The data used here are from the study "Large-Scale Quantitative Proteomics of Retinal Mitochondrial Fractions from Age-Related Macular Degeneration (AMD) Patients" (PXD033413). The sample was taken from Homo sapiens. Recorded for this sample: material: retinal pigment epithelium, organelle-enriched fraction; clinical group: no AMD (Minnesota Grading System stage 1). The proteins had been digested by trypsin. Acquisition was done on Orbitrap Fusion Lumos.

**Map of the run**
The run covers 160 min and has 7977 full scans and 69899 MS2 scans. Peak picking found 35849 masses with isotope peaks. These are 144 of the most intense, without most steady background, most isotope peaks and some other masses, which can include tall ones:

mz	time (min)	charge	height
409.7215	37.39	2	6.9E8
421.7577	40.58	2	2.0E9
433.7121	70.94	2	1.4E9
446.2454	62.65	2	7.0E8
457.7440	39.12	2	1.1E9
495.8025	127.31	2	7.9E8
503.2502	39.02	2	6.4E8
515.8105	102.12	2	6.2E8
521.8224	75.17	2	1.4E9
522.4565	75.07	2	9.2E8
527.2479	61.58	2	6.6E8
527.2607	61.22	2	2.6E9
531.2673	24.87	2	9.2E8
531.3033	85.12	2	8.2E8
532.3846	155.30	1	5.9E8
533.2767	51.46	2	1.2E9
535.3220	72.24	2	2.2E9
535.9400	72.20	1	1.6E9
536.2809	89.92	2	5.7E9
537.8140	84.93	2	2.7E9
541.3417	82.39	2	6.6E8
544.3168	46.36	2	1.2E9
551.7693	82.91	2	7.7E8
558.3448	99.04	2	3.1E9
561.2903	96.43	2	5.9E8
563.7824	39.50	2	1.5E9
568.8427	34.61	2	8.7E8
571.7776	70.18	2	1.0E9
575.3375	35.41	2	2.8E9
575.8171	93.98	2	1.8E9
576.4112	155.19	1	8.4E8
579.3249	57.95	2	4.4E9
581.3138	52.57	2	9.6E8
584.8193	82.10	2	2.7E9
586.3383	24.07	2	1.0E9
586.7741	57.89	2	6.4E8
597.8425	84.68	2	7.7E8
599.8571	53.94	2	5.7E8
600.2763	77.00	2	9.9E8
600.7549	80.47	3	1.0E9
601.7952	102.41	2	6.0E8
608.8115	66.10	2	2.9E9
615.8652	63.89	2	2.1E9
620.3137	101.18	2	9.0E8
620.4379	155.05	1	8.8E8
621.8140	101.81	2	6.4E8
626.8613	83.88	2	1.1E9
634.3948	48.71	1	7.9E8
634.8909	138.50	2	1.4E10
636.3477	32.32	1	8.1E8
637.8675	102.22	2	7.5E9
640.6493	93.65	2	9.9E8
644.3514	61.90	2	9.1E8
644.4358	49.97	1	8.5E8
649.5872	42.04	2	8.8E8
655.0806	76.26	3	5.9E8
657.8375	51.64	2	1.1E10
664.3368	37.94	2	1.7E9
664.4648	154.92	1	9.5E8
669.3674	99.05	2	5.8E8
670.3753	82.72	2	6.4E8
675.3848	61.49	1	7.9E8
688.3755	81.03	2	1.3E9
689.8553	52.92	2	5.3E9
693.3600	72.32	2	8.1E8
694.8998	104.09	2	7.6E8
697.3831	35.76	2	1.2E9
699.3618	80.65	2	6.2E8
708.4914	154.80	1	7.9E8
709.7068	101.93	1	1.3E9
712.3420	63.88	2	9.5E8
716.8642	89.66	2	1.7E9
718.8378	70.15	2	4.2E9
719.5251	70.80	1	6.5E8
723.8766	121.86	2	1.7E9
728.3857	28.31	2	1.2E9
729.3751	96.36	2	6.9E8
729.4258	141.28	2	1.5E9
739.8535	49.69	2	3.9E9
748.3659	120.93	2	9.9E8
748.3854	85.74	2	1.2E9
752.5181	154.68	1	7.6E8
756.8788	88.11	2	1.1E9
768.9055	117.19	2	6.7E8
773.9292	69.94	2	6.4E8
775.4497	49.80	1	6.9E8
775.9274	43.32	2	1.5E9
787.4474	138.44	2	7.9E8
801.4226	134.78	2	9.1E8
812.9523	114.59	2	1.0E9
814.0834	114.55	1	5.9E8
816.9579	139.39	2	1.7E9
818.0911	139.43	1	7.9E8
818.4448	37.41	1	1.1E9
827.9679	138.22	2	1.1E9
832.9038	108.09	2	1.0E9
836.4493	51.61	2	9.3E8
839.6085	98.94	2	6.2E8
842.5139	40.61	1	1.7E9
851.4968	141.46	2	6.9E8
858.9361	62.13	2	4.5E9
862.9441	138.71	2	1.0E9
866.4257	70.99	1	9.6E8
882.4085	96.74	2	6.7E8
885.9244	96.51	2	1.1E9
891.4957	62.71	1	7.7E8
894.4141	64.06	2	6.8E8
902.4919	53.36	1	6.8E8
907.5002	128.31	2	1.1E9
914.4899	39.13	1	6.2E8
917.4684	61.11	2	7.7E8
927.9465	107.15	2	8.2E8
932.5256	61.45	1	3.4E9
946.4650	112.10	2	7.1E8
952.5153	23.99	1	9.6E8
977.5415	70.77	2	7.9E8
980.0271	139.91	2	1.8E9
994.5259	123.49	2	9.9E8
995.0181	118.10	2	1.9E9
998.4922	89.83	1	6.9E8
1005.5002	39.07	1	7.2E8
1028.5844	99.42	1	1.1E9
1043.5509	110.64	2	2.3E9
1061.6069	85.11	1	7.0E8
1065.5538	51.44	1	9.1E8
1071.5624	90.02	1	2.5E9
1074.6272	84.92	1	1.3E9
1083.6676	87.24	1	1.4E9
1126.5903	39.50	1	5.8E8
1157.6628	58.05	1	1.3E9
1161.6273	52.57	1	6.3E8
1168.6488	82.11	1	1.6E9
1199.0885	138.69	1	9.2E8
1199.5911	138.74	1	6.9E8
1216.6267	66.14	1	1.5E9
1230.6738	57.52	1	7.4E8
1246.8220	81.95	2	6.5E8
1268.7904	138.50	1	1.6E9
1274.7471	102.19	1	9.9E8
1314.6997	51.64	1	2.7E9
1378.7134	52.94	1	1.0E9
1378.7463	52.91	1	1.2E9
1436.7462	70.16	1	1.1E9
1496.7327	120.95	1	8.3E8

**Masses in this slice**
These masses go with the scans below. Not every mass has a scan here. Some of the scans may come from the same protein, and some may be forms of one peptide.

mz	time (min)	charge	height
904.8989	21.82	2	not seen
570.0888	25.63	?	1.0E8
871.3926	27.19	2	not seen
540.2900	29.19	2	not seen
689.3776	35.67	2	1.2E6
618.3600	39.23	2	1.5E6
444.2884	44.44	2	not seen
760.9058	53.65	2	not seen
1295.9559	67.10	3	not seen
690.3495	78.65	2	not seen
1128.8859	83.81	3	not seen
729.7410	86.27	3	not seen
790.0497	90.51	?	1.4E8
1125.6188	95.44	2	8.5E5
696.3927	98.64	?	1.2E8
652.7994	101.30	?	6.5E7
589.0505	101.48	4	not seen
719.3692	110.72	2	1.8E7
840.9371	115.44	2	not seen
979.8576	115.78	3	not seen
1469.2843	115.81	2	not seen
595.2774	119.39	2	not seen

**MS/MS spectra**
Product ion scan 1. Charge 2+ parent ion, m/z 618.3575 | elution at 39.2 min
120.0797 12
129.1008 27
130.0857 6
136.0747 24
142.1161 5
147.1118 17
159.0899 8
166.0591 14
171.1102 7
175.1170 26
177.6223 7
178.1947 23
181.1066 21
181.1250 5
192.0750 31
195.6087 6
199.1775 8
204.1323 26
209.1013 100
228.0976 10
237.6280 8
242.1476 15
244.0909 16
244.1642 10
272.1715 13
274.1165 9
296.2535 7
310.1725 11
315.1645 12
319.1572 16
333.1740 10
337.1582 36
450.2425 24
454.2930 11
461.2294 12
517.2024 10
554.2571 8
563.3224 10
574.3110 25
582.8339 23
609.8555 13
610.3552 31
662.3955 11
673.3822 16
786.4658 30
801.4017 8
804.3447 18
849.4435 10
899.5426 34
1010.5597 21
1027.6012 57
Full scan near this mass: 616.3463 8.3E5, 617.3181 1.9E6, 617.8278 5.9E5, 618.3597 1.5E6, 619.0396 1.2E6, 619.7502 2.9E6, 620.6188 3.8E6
Peptide call: AHQILVLQEGK
Estimated confidence: near certain, 99%
Alternatives: n/a
Identified fragments: b(2) = 209.1013; y(9) = 1027.6012; b(3) = 337.1582; y(8) = 899.5426; y(7) = 786.4658; y(1)-H2O = 129.1008; y(2) = 204.1323; y(5) = 574.3110; b(4) = 450.2425; y(10)(2+) = 582.8339; a(2) = 181.1066; y(1) = 147.1118; y(6) = 673.3822; QI internal = 242.1476; y(4) = 461.2294; y(3)-H2O = 315.1645; b(6) = 662.3955; y(3) = 333.1740; b(5) = 563.3224; y(1)-NH3 = 130.0857

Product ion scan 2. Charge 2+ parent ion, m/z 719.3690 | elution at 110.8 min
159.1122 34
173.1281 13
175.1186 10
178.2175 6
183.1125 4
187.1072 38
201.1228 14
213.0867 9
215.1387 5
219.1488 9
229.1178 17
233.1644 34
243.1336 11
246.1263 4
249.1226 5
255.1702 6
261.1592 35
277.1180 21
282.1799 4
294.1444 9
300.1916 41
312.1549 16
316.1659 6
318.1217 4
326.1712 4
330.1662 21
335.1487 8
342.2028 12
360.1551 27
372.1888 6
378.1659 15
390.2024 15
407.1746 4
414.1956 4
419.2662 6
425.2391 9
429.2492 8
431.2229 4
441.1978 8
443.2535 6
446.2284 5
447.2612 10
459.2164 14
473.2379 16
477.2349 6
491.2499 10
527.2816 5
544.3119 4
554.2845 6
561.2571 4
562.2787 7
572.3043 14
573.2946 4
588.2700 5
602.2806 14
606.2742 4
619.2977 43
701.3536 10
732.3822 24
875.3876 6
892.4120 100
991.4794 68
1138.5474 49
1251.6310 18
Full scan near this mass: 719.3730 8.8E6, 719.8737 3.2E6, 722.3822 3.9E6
Peptide call: SVLFVC[+57.0215]LGNIC[+57.0215]R
Estimated confidence: near certain, 99%
Alternatives: n/a
Identified fragments: y(7) = 892.4120; y(8) = 991.4794; y(9) = 1138.5474; y(5) = 619.2977; b(3) = 300.1916; b(2) = 187.1072; LF internal = 261.1592; LF-CO internal = 233.1644; a(2) = 159.1122; y(6) = 732.3822; y(10) = 1251.6310; y(1) = 175.1186; b(4) = 447.2612; b(4)-H2O = 429.2492; y(2) = 335.1487; y(4) = 562.2787; a(4) = 419.2662; y(7)-NH3 = 875.3876; b(3)-H2O = 282.1799; FVC[+57.0215] internal = 407.1746; y(2)-NH3 = 318.1217

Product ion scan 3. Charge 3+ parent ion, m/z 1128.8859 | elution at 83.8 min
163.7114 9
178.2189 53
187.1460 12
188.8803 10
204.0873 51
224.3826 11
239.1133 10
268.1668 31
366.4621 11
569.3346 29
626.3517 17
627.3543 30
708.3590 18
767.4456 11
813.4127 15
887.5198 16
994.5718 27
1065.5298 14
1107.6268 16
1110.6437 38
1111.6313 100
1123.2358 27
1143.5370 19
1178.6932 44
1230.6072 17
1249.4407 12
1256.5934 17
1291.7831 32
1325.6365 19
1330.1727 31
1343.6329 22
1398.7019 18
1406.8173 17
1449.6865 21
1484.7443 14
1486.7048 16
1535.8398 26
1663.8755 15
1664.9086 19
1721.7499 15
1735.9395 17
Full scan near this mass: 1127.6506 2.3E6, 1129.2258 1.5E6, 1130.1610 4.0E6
Peptide call: LTAMATHSESNLSC[+57.0215]FAQEDIAIC[+57.0215]RPHLAIK
Estimated confidence: very likely, 90%
Alternatives: n/a
Identified fragments: y(10) = 1178.6932; y(11) = 1291.7831; y(23)(2+) = 1330.1727; b(3)-H2O = 268.1668; y(8) = 994.5718; p-NH3(3+) = 1123.2358; y(13) = 1535.8398; b(13) = 1343.6329; b(13)-H2O = 1325.6365; b(11) = 1143.5370; y(24)(2+) = 1398.7019; b(7)-H2O = 708.3590; y(12) = 1406.8173; b(12) = 1256.5934; y(9) = 1107.6268; y(14) = 1663.8755; b(8) = 813.4127; b(16) = 1721.7499; y(26)(2+) = 1484.7443; a(2) = 187.1460

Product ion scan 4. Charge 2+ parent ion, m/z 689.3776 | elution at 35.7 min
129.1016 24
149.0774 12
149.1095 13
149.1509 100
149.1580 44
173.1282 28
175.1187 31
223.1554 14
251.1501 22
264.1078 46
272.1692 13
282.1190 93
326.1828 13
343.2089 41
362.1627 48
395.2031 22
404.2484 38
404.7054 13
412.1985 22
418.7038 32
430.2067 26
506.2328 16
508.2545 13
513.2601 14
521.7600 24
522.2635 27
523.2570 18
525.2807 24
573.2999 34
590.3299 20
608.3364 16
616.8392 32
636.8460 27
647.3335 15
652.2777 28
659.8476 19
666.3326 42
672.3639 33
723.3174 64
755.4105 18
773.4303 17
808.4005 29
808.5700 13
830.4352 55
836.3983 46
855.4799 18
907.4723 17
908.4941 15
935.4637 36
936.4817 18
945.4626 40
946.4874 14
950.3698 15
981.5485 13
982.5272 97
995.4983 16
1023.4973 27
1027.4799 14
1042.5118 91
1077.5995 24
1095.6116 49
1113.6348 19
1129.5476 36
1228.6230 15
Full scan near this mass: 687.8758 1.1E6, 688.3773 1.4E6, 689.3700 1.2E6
Peptide call: unidentified

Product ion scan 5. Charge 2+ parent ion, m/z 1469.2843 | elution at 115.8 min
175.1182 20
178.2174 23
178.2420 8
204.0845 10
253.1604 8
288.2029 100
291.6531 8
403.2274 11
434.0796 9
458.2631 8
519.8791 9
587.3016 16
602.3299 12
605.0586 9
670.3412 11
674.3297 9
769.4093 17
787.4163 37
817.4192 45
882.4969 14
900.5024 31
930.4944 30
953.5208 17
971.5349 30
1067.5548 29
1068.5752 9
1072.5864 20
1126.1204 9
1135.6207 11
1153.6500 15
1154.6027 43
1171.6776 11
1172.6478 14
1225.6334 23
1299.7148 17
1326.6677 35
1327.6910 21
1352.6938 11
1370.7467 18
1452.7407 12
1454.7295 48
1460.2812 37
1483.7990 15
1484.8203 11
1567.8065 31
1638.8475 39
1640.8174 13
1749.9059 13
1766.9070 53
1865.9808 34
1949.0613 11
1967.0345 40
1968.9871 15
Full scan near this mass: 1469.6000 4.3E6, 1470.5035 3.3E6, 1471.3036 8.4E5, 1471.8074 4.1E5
Peptide call: LSKEETVLATVQALQTASHLSQQADLR
Estimated confidence: near certain, 99%
Alternatives: n/a
Identified fragments: y(2) = 288.2029; y(16) = 1766.9070; y(13) = 1454.7295; y(7) = 817.4192; y(10) = 1154.6027; y(18) = 1967.0345; y(15) = 1638.8475; b(7) = 787.4163; p-H2O(2+) = 1460.2812; y(12) = 1326.6677; y(17) = 1865.9808; b(8) = 900.5024; y(14) = 1567.8065; b(9) = 971.5349; y(8) = 930.4944; y(9) = 1067.5548; y(11) = 1225.6334; b(10) = 1072.5864; y(1) = 175.1182; b(13) = 1370.7467; b(9)-H2O = 953.5208; b(7)-H2O = 769.4093; b(12) = 1299.7148; b(5) = 587.3016; b(11)-H2O = 1153.6500; b(8)-H2O = 882.4969; y(16)-NH3 = 1749.9059; y(5) = 602.3299; y(3) = 403.2274; b(6)-H2O = 670.3412; b(4) = 458.2631

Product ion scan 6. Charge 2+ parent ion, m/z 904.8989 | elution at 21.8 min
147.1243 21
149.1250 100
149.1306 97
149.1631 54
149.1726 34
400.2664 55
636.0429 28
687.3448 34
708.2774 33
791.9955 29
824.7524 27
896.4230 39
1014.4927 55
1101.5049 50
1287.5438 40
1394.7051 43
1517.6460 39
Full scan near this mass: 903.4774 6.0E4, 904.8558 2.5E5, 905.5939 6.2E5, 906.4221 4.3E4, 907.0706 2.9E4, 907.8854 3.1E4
Peptide call: YKDDADSPTEDGDKPR
Estimated confidence: very likely, 90%
Alternatives: n/a
Identified fragments: y(9) = 1014.4927; y(3) = 400.2664; y(10) = 1101.5049; y(14) = 1517.6460; y(6) = 687.3448; b(6) = 708.2774

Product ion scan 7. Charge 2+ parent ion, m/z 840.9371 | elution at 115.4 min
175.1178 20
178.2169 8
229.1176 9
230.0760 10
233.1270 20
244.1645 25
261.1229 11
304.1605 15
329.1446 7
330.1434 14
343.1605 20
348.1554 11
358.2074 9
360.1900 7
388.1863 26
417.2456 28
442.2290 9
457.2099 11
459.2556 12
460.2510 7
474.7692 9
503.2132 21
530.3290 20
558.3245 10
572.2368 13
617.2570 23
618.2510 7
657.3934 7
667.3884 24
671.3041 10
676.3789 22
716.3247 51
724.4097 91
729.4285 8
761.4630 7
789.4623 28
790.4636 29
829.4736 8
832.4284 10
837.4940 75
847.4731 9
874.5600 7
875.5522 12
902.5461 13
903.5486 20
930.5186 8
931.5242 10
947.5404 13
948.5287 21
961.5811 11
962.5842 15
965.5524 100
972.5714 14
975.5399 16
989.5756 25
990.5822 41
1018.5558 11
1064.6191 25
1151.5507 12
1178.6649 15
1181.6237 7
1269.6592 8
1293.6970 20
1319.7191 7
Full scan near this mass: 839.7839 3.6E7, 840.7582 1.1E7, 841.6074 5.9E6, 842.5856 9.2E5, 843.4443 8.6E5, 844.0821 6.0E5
Peptide call: [-18.0106]-EYLDNVQLGHILER
Estimated confidence: likely, 75%
Alternatives: none of these [long shot, 25%]
Identified fragments: y(8) = 965.5524; y(6) = 724.4097; y(7) = 837.4940; b(6) = 716.3247; y(3) = 417.2456; b(3) = 388.1863; y(9) = 1064.6191; y(5) = 667.3884; b(5) = 617.2570; y(8)-NH3 = 948.5287; b(4) = 503.2132; y(4) = 530.3290; LDN internal = 343.1605; y(1) = 175.1178; y(11) = 1293.6970; y(10) = 1178.6649; y(2) = 304.1605; y(8)-H2O = 947.5404; b(10) = 1151.5507; DN internal = 230.0760; p-NH3(2+) = 832.4284; LDNV internal = 442.2290; y(8)-NH3(2+) = 474.7692; LD internal = 229.1176; DNV internal = 329.1446; a(3) = 360.1900

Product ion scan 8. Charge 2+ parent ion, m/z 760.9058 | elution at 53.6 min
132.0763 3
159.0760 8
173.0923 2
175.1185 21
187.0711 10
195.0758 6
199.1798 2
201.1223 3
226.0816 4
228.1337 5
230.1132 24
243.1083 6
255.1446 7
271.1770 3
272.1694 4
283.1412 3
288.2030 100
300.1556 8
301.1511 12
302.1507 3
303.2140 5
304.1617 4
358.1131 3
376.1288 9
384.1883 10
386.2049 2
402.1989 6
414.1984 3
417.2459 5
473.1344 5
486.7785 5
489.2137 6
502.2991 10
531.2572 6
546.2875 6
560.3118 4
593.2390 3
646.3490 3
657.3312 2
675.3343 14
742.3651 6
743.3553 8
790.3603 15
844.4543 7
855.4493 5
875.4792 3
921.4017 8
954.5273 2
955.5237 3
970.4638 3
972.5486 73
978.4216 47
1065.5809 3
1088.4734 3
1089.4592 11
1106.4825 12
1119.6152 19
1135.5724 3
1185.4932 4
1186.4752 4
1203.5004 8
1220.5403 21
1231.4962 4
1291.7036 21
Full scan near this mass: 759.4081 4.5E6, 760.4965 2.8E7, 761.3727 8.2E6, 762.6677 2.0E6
Peptide call: TQATFPISSLGDRK
Estimated confidence: very likely, 90%
Alternatives: n/a
Identified fragments: y(9) = 972.5486; b(2) = 230.1132; y(12) = 1291.7036; y(10) = 1119.6152; b(3) = 301.1511; b(4)-H2O = 384.1883; b(4) = 402.1989; b(5)-H2O = 531.2572; y(2) = 303.2140; y(9)(2+) = 486.7785; y(10)(2+) = 560.3118; b(3)-H2O = 283.1412; y(9)-NH3 = 955.5237; y(12)(2+) = 646.3490
Looks chimeric with: DAINQGMDEELER (2+), giving y(1) = 175.1185; b(2) = 187.0711; b(3) = 300.1556; y(2) = 304.1617; b(4) = 414.1984; y(3) = 417.2459; y(4) = 546.2875; y(5) = 675.3343; y(6) = 790.3603; y(7) = 921.4017; y(8) = 978.4216; y(9) = 1106.4825

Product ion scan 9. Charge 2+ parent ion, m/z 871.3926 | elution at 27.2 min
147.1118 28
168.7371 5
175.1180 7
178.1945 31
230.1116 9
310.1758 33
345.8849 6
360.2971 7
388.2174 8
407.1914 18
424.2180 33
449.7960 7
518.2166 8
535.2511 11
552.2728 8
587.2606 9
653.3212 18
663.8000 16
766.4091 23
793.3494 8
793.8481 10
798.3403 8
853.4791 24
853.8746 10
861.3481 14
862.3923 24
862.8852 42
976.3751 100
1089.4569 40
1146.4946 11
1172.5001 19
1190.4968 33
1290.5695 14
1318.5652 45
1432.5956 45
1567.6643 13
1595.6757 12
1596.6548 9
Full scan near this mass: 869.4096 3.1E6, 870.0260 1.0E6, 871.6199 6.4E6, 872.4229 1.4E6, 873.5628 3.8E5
Peptide call: GVGSDRC[+57.0215]EDITQNYK
Estimated confidence: near certain, 99%
Alternatives: n/a
Identified fragments: b(9) = 976.3751; b(13) = 1432.5956; b(12) = 1318.5652; p-NH3(2+) = 862.8852; b(10) = 1089.4569; y(2) = 310.1758; b(11) = 1190.4968; y(3) = 424.2180; y(1) = 147.1118; p-H2O(2+) = 862.3923; y(6) = 766.4091; b(11)-H2O = 1172.5001; y(5) = 653.3212; y(3)-NH3 = 407.1914; y(10)(2+) = 663.8000; b(8) = 861.3481; a(12) = 1290.5695; y(13)-H2O = 1567.6643; b(14) = 1595.6757; y(4)-NH3 = 535.2511; y(13)(2+) 13C = 793.8481; TQ internal = 230.1116; b(14)(2+) = 798.3403; y(4) = 552.2728; y(13)(2+) = 793.3494

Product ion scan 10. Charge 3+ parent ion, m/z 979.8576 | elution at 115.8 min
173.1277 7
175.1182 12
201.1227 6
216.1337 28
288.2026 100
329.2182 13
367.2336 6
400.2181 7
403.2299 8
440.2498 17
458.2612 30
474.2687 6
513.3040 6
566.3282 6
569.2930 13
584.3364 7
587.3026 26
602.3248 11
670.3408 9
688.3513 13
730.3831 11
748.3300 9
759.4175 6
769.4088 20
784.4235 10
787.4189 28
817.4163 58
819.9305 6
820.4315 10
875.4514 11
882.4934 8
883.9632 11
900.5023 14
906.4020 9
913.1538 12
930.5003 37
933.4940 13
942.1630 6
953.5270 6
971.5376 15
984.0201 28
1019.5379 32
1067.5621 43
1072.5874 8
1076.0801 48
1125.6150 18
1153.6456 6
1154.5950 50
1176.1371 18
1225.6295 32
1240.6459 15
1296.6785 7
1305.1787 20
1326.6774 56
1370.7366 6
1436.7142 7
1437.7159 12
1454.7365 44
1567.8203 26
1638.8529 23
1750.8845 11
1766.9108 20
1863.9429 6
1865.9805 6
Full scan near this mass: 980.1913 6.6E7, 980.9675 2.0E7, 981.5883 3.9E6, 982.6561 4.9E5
Same neutral mass as scan 5, at another charge and at about the same time. Shared peaks include that scan's y(10), y(11), y(12), y(13), y(14), y(15), y(16) and y(17).
Peptide call: LSKEETVLATVQALQTASHLSQQADLR
Estimated confidence: near certain, 99%
Alternatives: n/a
Identified fragments: y(2) = 288.2026; y(7) = 817.4163; y(12) = 1326.6774; y(10) = 1154.5950; y(20)(2+) = 1076.0801; y(13) = 1454.7365; y(9) = 1067.5621; y(8) = 930.5003; y(19)(2+) = 1019.5379; y(11) = 1225.6295; b(4) = 458.2612; SK internal = 216.1337; b(7) = 787.4189; y(18)(2+) = 984.0201; b(5) = 587.3026; y(14) = 1567.8203; y(15) = 1638.8529; b(7)-H2O = 769.4088; y(24)(2+) = 1305.1787; y(16) = 1766.9108; y(21)(2+) = 1125.6150; y(22)(2+) = 1176.1371; b(4)-H2O = 440.2498; b(9) = 971.5376; b(8) = 900.5023; y(17)(2+) = 933.4940; b(3) = 329.2182; b(5)-H2O = 569.2930; b(6) = 688.3513; y(13)-NH3 = 1437.7159; y(1) = 175.1182; y(25)(3+) = 913.1538; y(6) = 730.3831; y(16)(2+) = 883.9632; y(5) = 602.3248; y(16)-NH3(2+) = 875.4514; y(15)(2+) 13C = 820.4315; b(6)-H2O = 670.3408; b(8)-H2O = 882.4934; b(10) = 1072.5874; y(3) = 403.2299; y(13)-H2O = 1436.7142; ATVQ internal = 400.2181; a(2) = 173.1277; y(4) = 474.2687; y(17) = 1865.9805; y(15)(2+) = 819.9305; b(9)-H2O = 953.5270; b(2) = 201.1227; b(11)-H2O = 1153.6456; y(26)(3+) = 942.1630

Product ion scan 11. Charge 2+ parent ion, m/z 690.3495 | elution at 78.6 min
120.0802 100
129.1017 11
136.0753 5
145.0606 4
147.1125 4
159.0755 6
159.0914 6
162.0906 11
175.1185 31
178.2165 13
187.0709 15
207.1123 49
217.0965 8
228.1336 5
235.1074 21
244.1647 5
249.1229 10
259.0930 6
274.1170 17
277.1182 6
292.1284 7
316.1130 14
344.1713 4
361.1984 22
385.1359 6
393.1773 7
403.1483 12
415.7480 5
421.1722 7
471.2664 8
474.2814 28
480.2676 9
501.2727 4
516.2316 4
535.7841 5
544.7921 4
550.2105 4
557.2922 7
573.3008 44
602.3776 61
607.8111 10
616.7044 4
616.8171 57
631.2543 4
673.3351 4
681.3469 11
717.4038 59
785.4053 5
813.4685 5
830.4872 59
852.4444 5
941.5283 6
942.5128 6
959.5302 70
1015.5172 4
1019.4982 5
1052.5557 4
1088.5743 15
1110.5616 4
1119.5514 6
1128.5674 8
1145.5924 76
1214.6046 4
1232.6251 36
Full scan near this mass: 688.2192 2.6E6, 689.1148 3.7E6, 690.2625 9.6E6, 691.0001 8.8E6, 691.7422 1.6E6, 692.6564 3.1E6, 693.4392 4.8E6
Peptide call: FSGEELDKLWR
Estimated confidence: near certain, 99%
Alternatives: n/a
Identified fragments: imm F = 120.0802; y(9) = 1145.5924; y(7) = 959.5302; y(4) = 602.3776; y(5) = 717.4038; y(6) = 830.4872; y(10)(2+) = 616.8171; a(2) = 207.1123; y(9)(2+) = 573.3008; y(10) = 1232.6251; y(1) = 175.1185; y(3) = 474.2814; y(2) = 361.1984; b(2) = 235.1074; b(3)-H2O = 274.1170; y(8) = 1088.5743; GE internal = 187.0709; GEE internal = 316.1130; SGEE internal = 403.1483; p-H2O(2+) = 681.3469; y(10)-H2O(2+) = 607.8111; y(7)(2+) = 480.2676; b(2)-H2O = 217.0965; y(7)-H2O(2+) = 471.2664; y(9)-NH3 = 1128.5674; b(3) = 292.1284; a(4) = 393.1773; b(4) = 421.1722; EE internal = 259.0930; y(7)-H2O = 941.5283; y(7)-NH3 = 942.5128; imm W = 159.0914; GE-CO internal = 159.0755; b(9) = 1019.4982; y(6)(2+) = 415.7480; y(8)-H2O(2+) = 535.7841; y(6)-NH3 = 813.4685; y(10)-H2O = 1214.6046; y(8)(2+) = 544.7921; SG internal = 145.0606; y(2)-NH3 = 344.1713; b(5) = 550.2105

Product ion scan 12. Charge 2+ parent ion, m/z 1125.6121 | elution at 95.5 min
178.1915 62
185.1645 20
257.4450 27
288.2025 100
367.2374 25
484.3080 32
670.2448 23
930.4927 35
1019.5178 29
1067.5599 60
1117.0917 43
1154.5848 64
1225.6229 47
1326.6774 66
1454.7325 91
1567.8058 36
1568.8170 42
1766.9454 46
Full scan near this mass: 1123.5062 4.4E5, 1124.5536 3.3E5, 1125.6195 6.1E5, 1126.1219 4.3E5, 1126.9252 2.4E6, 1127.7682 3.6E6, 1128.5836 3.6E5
Compared with scan 10, the neutral mass is about 687.34 Da lighter. The peaks in common include scan 10's y(9), y(10), y(11), y(12), y(13), y(14), y(16) and y(19)(2+).
Peptide call: VLATVQALQTASHLSQQADLR
Estimated confidence: near certain, 99%
Alternatives: n/a
Identified fragments: y(2) = 288.2025; y(13) = 1454.7325; y(12) = 1326.6774; y(10) = 1154.5848; y(9) = 1067.5599; y(11) = 1225.6229; y(16) = 1766.9454; p-NH3(2+) = 1117.0917; y(14) 13C = 1568.8170; y(14) = 1567.8058; y(8) = 930.4927; b(5) = 484.3080; y(19)(2+) = 1019.5178; b(4)-H2O = 367.2374; a(2) = 185.1645

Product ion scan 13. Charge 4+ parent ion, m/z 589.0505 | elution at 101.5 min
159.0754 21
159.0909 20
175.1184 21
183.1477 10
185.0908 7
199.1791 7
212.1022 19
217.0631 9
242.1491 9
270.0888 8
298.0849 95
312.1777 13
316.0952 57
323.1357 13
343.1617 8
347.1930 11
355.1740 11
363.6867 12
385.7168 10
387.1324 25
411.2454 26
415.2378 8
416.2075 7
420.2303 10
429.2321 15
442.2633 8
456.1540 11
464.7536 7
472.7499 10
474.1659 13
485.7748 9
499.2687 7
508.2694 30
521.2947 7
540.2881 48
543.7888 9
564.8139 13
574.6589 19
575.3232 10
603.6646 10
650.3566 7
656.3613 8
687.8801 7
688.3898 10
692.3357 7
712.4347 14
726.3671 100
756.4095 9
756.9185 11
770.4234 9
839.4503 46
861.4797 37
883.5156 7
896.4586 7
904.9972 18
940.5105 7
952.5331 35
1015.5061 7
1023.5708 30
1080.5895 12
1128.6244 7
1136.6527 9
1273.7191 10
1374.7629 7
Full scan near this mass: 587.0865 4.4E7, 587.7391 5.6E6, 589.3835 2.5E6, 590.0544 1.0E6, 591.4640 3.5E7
Peptide call: C[+39.9949]TAASASPLHTHLALLWEVHR
Estimated confidence: likely, 70%
Alternatives: none of these [long shot, 30%]
Identified fragments: y(5) = 726.3671; b(3)-H2O = 298.0849; b(3) = 316.0952; y(4) = 540.2881; y(6) = 839.4503; y(14)(2+) = 861.4797; y(7) = 952.5331; y(8) = 1023.5708; y(3) = 411.2454; b(4) = 387.1324; AS internal = 159.0754; y(1) = 175.1184; imm W = 159.0909; y(14)(3+) = 574.6589; y(15)(2+) = 904.9972; y(2) = 312.1777; b(5) = 474.1659; y(5)(2+) = 363.6867; b(5)-H2O = 456.1540; y(5)-NH3(2+) = 355.1740; y(10) = 1273.7191; y(6)(2+) = 420.2303; y(15)(3+) = 603.6646; y(12)(2+) = 756.4095; a(2) = 217.0631; y(9) = 1136.6527; y(17)(3+) = 656.3613; SASP internal = 343.1617; y(16)(2+) = 940.5105; y(11) = 1374.7629; SP internal = 185.0908; y(11)(2+) = 687.8801

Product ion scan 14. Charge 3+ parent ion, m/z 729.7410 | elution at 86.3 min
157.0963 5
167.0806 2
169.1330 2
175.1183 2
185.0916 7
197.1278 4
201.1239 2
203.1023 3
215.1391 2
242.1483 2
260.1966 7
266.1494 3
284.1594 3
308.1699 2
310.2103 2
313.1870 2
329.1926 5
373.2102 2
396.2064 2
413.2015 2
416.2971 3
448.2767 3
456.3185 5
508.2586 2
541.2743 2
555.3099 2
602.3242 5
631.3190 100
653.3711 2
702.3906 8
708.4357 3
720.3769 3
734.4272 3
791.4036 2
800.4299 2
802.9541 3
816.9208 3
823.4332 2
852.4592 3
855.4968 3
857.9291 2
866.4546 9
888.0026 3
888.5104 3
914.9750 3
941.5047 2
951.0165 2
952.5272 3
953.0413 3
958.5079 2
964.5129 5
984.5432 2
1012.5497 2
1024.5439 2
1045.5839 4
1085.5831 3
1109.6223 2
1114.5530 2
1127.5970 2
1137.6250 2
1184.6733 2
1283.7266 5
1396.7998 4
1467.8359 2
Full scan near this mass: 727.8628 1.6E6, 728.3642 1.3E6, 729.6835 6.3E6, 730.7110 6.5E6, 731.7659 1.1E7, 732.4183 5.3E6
Peptide call: PSVEGLHAIVVSDRDGVPVIK
Estimated confidence: near certain, 99%
Alternatives: n/a
Identified fragments: b(17)(2+) = 866.4546; y(2) = 260.1966; b(2) = 185.0916; b(19)(2+) = 964.5129; y(4) = 456.3185; y(12) = 1283.7266; a(2) = 157.0963; y(13) = 1396.7998; y(20)(2+) = 1045.5839; b(16)(2+) = 816.9208; y(17)(2+) 13C = 888.5104; y(15)(2+) = 802.9541; b(3) = 284.1594; b(3)-H2O = 266.1494; y(18)(2+) = 952.5272; b(18)(2+) = 914.9750; b(7) = 720.3769; y(14)(2+) = 734.4272; y(17)(2+) = 888.0026; y(10) = 1085.5831; y(14) = 1467.8359; y(11) = 1184.6733; b(2)-H2O = 167.0806; GLH internal = 308.1699; b(8) = 791.4036; PVI internal = 310.2103; b(20)-NH3(2+) = 1012.5497; b(8)(2+) = 396.2064; b(4) = 413.2015; b(17)-NH3(2+) = 857.9291

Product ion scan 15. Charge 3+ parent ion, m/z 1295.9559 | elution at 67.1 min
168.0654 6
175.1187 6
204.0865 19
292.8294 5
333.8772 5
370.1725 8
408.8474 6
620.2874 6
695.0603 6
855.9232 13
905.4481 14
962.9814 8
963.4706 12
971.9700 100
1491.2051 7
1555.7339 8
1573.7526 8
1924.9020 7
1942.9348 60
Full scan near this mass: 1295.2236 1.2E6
Peptide call: ADALYELDENGNSRAPFIRNIIM[+15.9949]HEGSWGISHTR
Estimated confidence: long shot, 35%
Alternatives: none of these [likely, 65%]
Identified fragments: y(27)(2+) = 1555.7339; y(1) = 175.1187

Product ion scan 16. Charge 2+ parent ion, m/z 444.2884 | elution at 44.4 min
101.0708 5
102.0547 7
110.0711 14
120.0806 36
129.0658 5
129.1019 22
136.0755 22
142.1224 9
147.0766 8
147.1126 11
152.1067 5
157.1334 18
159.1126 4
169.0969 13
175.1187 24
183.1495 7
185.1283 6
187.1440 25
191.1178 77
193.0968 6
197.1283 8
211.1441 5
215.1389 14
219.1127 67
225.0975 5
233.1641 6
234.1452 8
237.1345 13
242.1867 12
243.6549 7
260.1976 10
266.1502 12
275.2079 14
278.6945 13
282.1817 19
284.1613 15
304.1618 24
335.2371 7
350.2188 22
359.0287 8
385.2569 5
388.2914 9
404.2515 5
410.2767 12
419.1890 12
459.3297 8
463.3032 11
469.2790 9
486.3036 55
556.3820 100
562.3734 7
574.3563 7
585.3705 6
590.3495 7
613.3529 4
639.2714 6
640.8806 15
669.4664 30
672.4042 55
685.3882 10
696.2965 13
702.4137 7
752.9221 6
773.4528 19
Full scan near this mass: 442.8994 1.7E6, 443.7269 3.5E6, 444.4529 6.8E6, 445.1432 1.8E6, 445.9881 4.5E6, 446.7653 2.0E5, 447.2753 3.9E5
Peptide call: AFLPALKK
Estimated confidence: near certain, 99%
Alternatives: n/a
Identified fragments: y(5) = 556.3820; a(2) = 191.1178; b(2) = 219.1127; imm F = 120.0806; y(6) = 669.4664; y(1)-H2O = 129.1019; LPA internal = 282.1817; y(2) = 275.2079; y(5)(2+) = 278.6945; PALK internal = 410.2767; y(1) = 147.1126; y(3) = 388.2914; y(4) = 459.3297; y(6)(2+) = 335.2371

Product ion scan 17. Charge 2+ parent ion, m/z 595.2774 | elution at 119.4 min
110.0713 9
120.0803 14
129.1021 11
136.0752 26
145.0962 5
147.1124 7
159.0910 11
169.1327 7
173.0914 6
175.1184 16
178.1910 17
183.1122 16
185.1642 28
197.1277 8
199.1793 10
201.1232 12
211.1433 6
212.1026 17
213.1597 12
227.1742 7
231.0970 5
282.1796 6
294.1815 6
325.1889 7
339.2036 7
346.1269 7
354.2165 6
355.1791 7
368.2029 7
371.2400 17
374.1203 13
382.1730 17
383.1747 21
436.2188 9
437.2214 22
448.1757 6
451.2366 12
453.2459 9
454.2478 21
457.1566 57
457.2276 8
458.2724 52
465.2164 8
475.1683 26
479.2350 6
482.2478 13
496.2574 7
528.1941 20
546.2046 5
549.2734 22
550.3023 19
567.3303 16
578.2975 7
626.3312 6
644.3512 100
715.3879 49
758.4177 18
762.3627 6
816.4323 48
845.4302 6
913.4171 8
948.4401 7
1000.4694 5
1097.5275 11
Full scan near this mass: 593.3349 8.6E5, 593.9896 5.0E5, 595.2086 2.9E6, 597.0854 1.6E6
Peptide call: C[+39.9949]MVTAWSPVR
Estimated confidence: likely, 70%
Alternatives: none of these [long shot, 30%]
Identified fragments: y(5) = 644.3512; b(4)-H2O = 457.1566; y(4) = 458.2724; y(6) = 715.3879; y(7) = 816.4323; b(4) = 475.1683; b(5)-H2O = 528.1941; y(3) = 371.2400; y(1) = 175.1184; VT-H2O internal = 183.1122; b(3) = 374.1203; VT internal = 201.1232; imm W = 159.0910; PV internal = 197.1277; PV-CO internal = 169.1327; a(3) = 346.1269; y(3)-NH3 = 354.2165; TA internal = 173.0914; b(5) = 546.2046; TA-CO internal = 145.0962

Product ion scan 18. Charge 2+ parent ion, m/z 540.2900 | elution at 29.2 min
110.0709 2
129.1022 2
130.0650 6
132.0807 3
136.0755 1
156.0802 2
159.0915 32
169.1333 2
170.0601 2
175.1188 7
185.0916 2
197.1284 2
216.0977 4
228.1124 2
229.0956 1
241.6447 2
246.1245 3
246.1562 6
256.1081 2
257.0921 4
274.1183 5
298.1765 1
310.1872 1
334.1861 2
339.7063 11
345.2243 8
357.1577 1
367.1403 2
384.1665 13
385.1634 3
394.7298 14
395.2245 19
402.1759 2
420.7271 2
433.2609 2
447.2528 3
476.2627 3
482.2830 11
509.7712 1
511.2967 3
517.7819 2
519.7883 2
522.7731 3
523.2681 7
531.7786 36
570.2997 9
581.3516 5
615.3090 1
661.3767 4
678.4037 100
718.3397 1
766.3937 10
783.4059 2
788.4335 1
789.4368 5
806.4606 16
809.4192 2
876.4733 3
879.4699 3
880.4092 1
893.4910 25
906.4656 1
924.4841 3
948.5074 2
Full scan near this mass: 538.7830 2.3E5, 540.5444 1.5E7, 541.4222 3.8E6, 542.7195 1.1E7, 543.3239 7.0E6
Peptide call: WSQPVHVAR
Estimated confidence: near certain, 99%
Alternatives: n/a
Identified fragments: y(6) = 678.4037; p-NH3(2+) = 531.7786; imm W = 159.0915; y(8) = 893.4910; y(7)-NH3(2+) = 395.2245; y(7) = 806.4606; b(3)-H2O = 384.1665; y(6)(2+) = 339.7063; y(4) = 482.2830; y(3) = 345.2243; y(1) = 175.1188; y(2) = 246.1562; b(2) = 274.1183; y(5) = 581.3516; y(7)-NH3 = 789.4368; y(6)-NH3 = 661.3767; SQ internal = 216.0977; y(8)(2+) = 447.2528; y(8)-NH3 = 876.4733; a(2) = 246.1245; b(3) = 402.1759; y(4)(2+) = 241.6447; PV internal = 197.1284; imm H = 110.0709; PV-CO internal = 169.1333; PVH internal = 334.1861; b(2)-H2O = 256.1081

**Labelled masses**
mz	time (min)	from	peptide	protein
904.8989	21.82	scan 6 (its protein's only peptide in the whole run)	YKDDADSPTEDGDKPR	MGRN1 (rests on one peptide)
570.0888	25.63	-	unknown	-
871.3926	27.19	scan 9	GVGSDRC[+57.0215]EDITQNYK	EPB42
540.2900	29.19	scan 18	WSQPVHVAR	EPB42
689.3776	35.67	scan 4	unknown	-
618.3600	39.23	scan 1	AHQILVLQEGK	TAP2
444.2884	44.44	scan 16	AFLPALKK	EPB42
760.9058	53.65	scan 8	TQATFPISSLGDRK	EPB42
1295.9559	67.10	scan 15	ADALYELDENGNSRAPFIRNIIM[+15.9949]HEGSWGISHTR (only a guess)	-
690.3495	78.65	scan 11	FSGEELDKLWR	LRPAP1
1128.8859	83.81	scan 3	LTAMATHSESNLSC[+57.0215]FAQEDIAIC[+57.0215]RPHLAIK	EPB42
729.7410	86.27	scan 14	PSVEGLHAIVVSDRDGVPVIK	LAMTOR3
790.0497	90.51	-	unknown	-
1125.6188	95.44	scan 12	VLATVQALQTASHLSQQADLR	RPN2
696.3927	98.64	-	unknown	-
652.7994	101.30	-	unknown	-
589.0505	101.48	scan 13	C[+39.9949]TAASASPLHTHLALLWEVHR (uncertain)	PTGFRN, if the peptide is right
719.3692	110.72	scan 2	SVLFVC[+57.0215]LGNIC[+57.0215]R	ACP1
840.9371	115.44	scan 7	[-18.0106]-EYLDNVQLGHILER (uncertain)	ABCD3, if the peptide is right
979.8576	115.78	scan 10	LSKEETVLATVQALQTASHLSQQADLR	RPN2
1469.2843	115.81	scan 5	LSKEETVLATVQALQTASHLSQQADLR	RPN2
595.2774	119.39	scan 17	C[+39.9949]MVTAWSPVR (uncertain)	PTGFRN, if the peptide is right

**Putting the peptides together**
- Scans 3, 8, 9, 16 and 18: 5 peptides of Protein 4.2 (EPB42, P16452). These scans cover residues 51-58, 75-88, 205-213, 422-436 and 564-593 of its 691 residues.
- Scans 5, 10 and 12: 2 peptides of Dolichyl-diphosphooligosaccharide--protein glycosyltransferase subunit 2 (RPN2, P04844). These scans cover residues 152-178 of its 631 residues.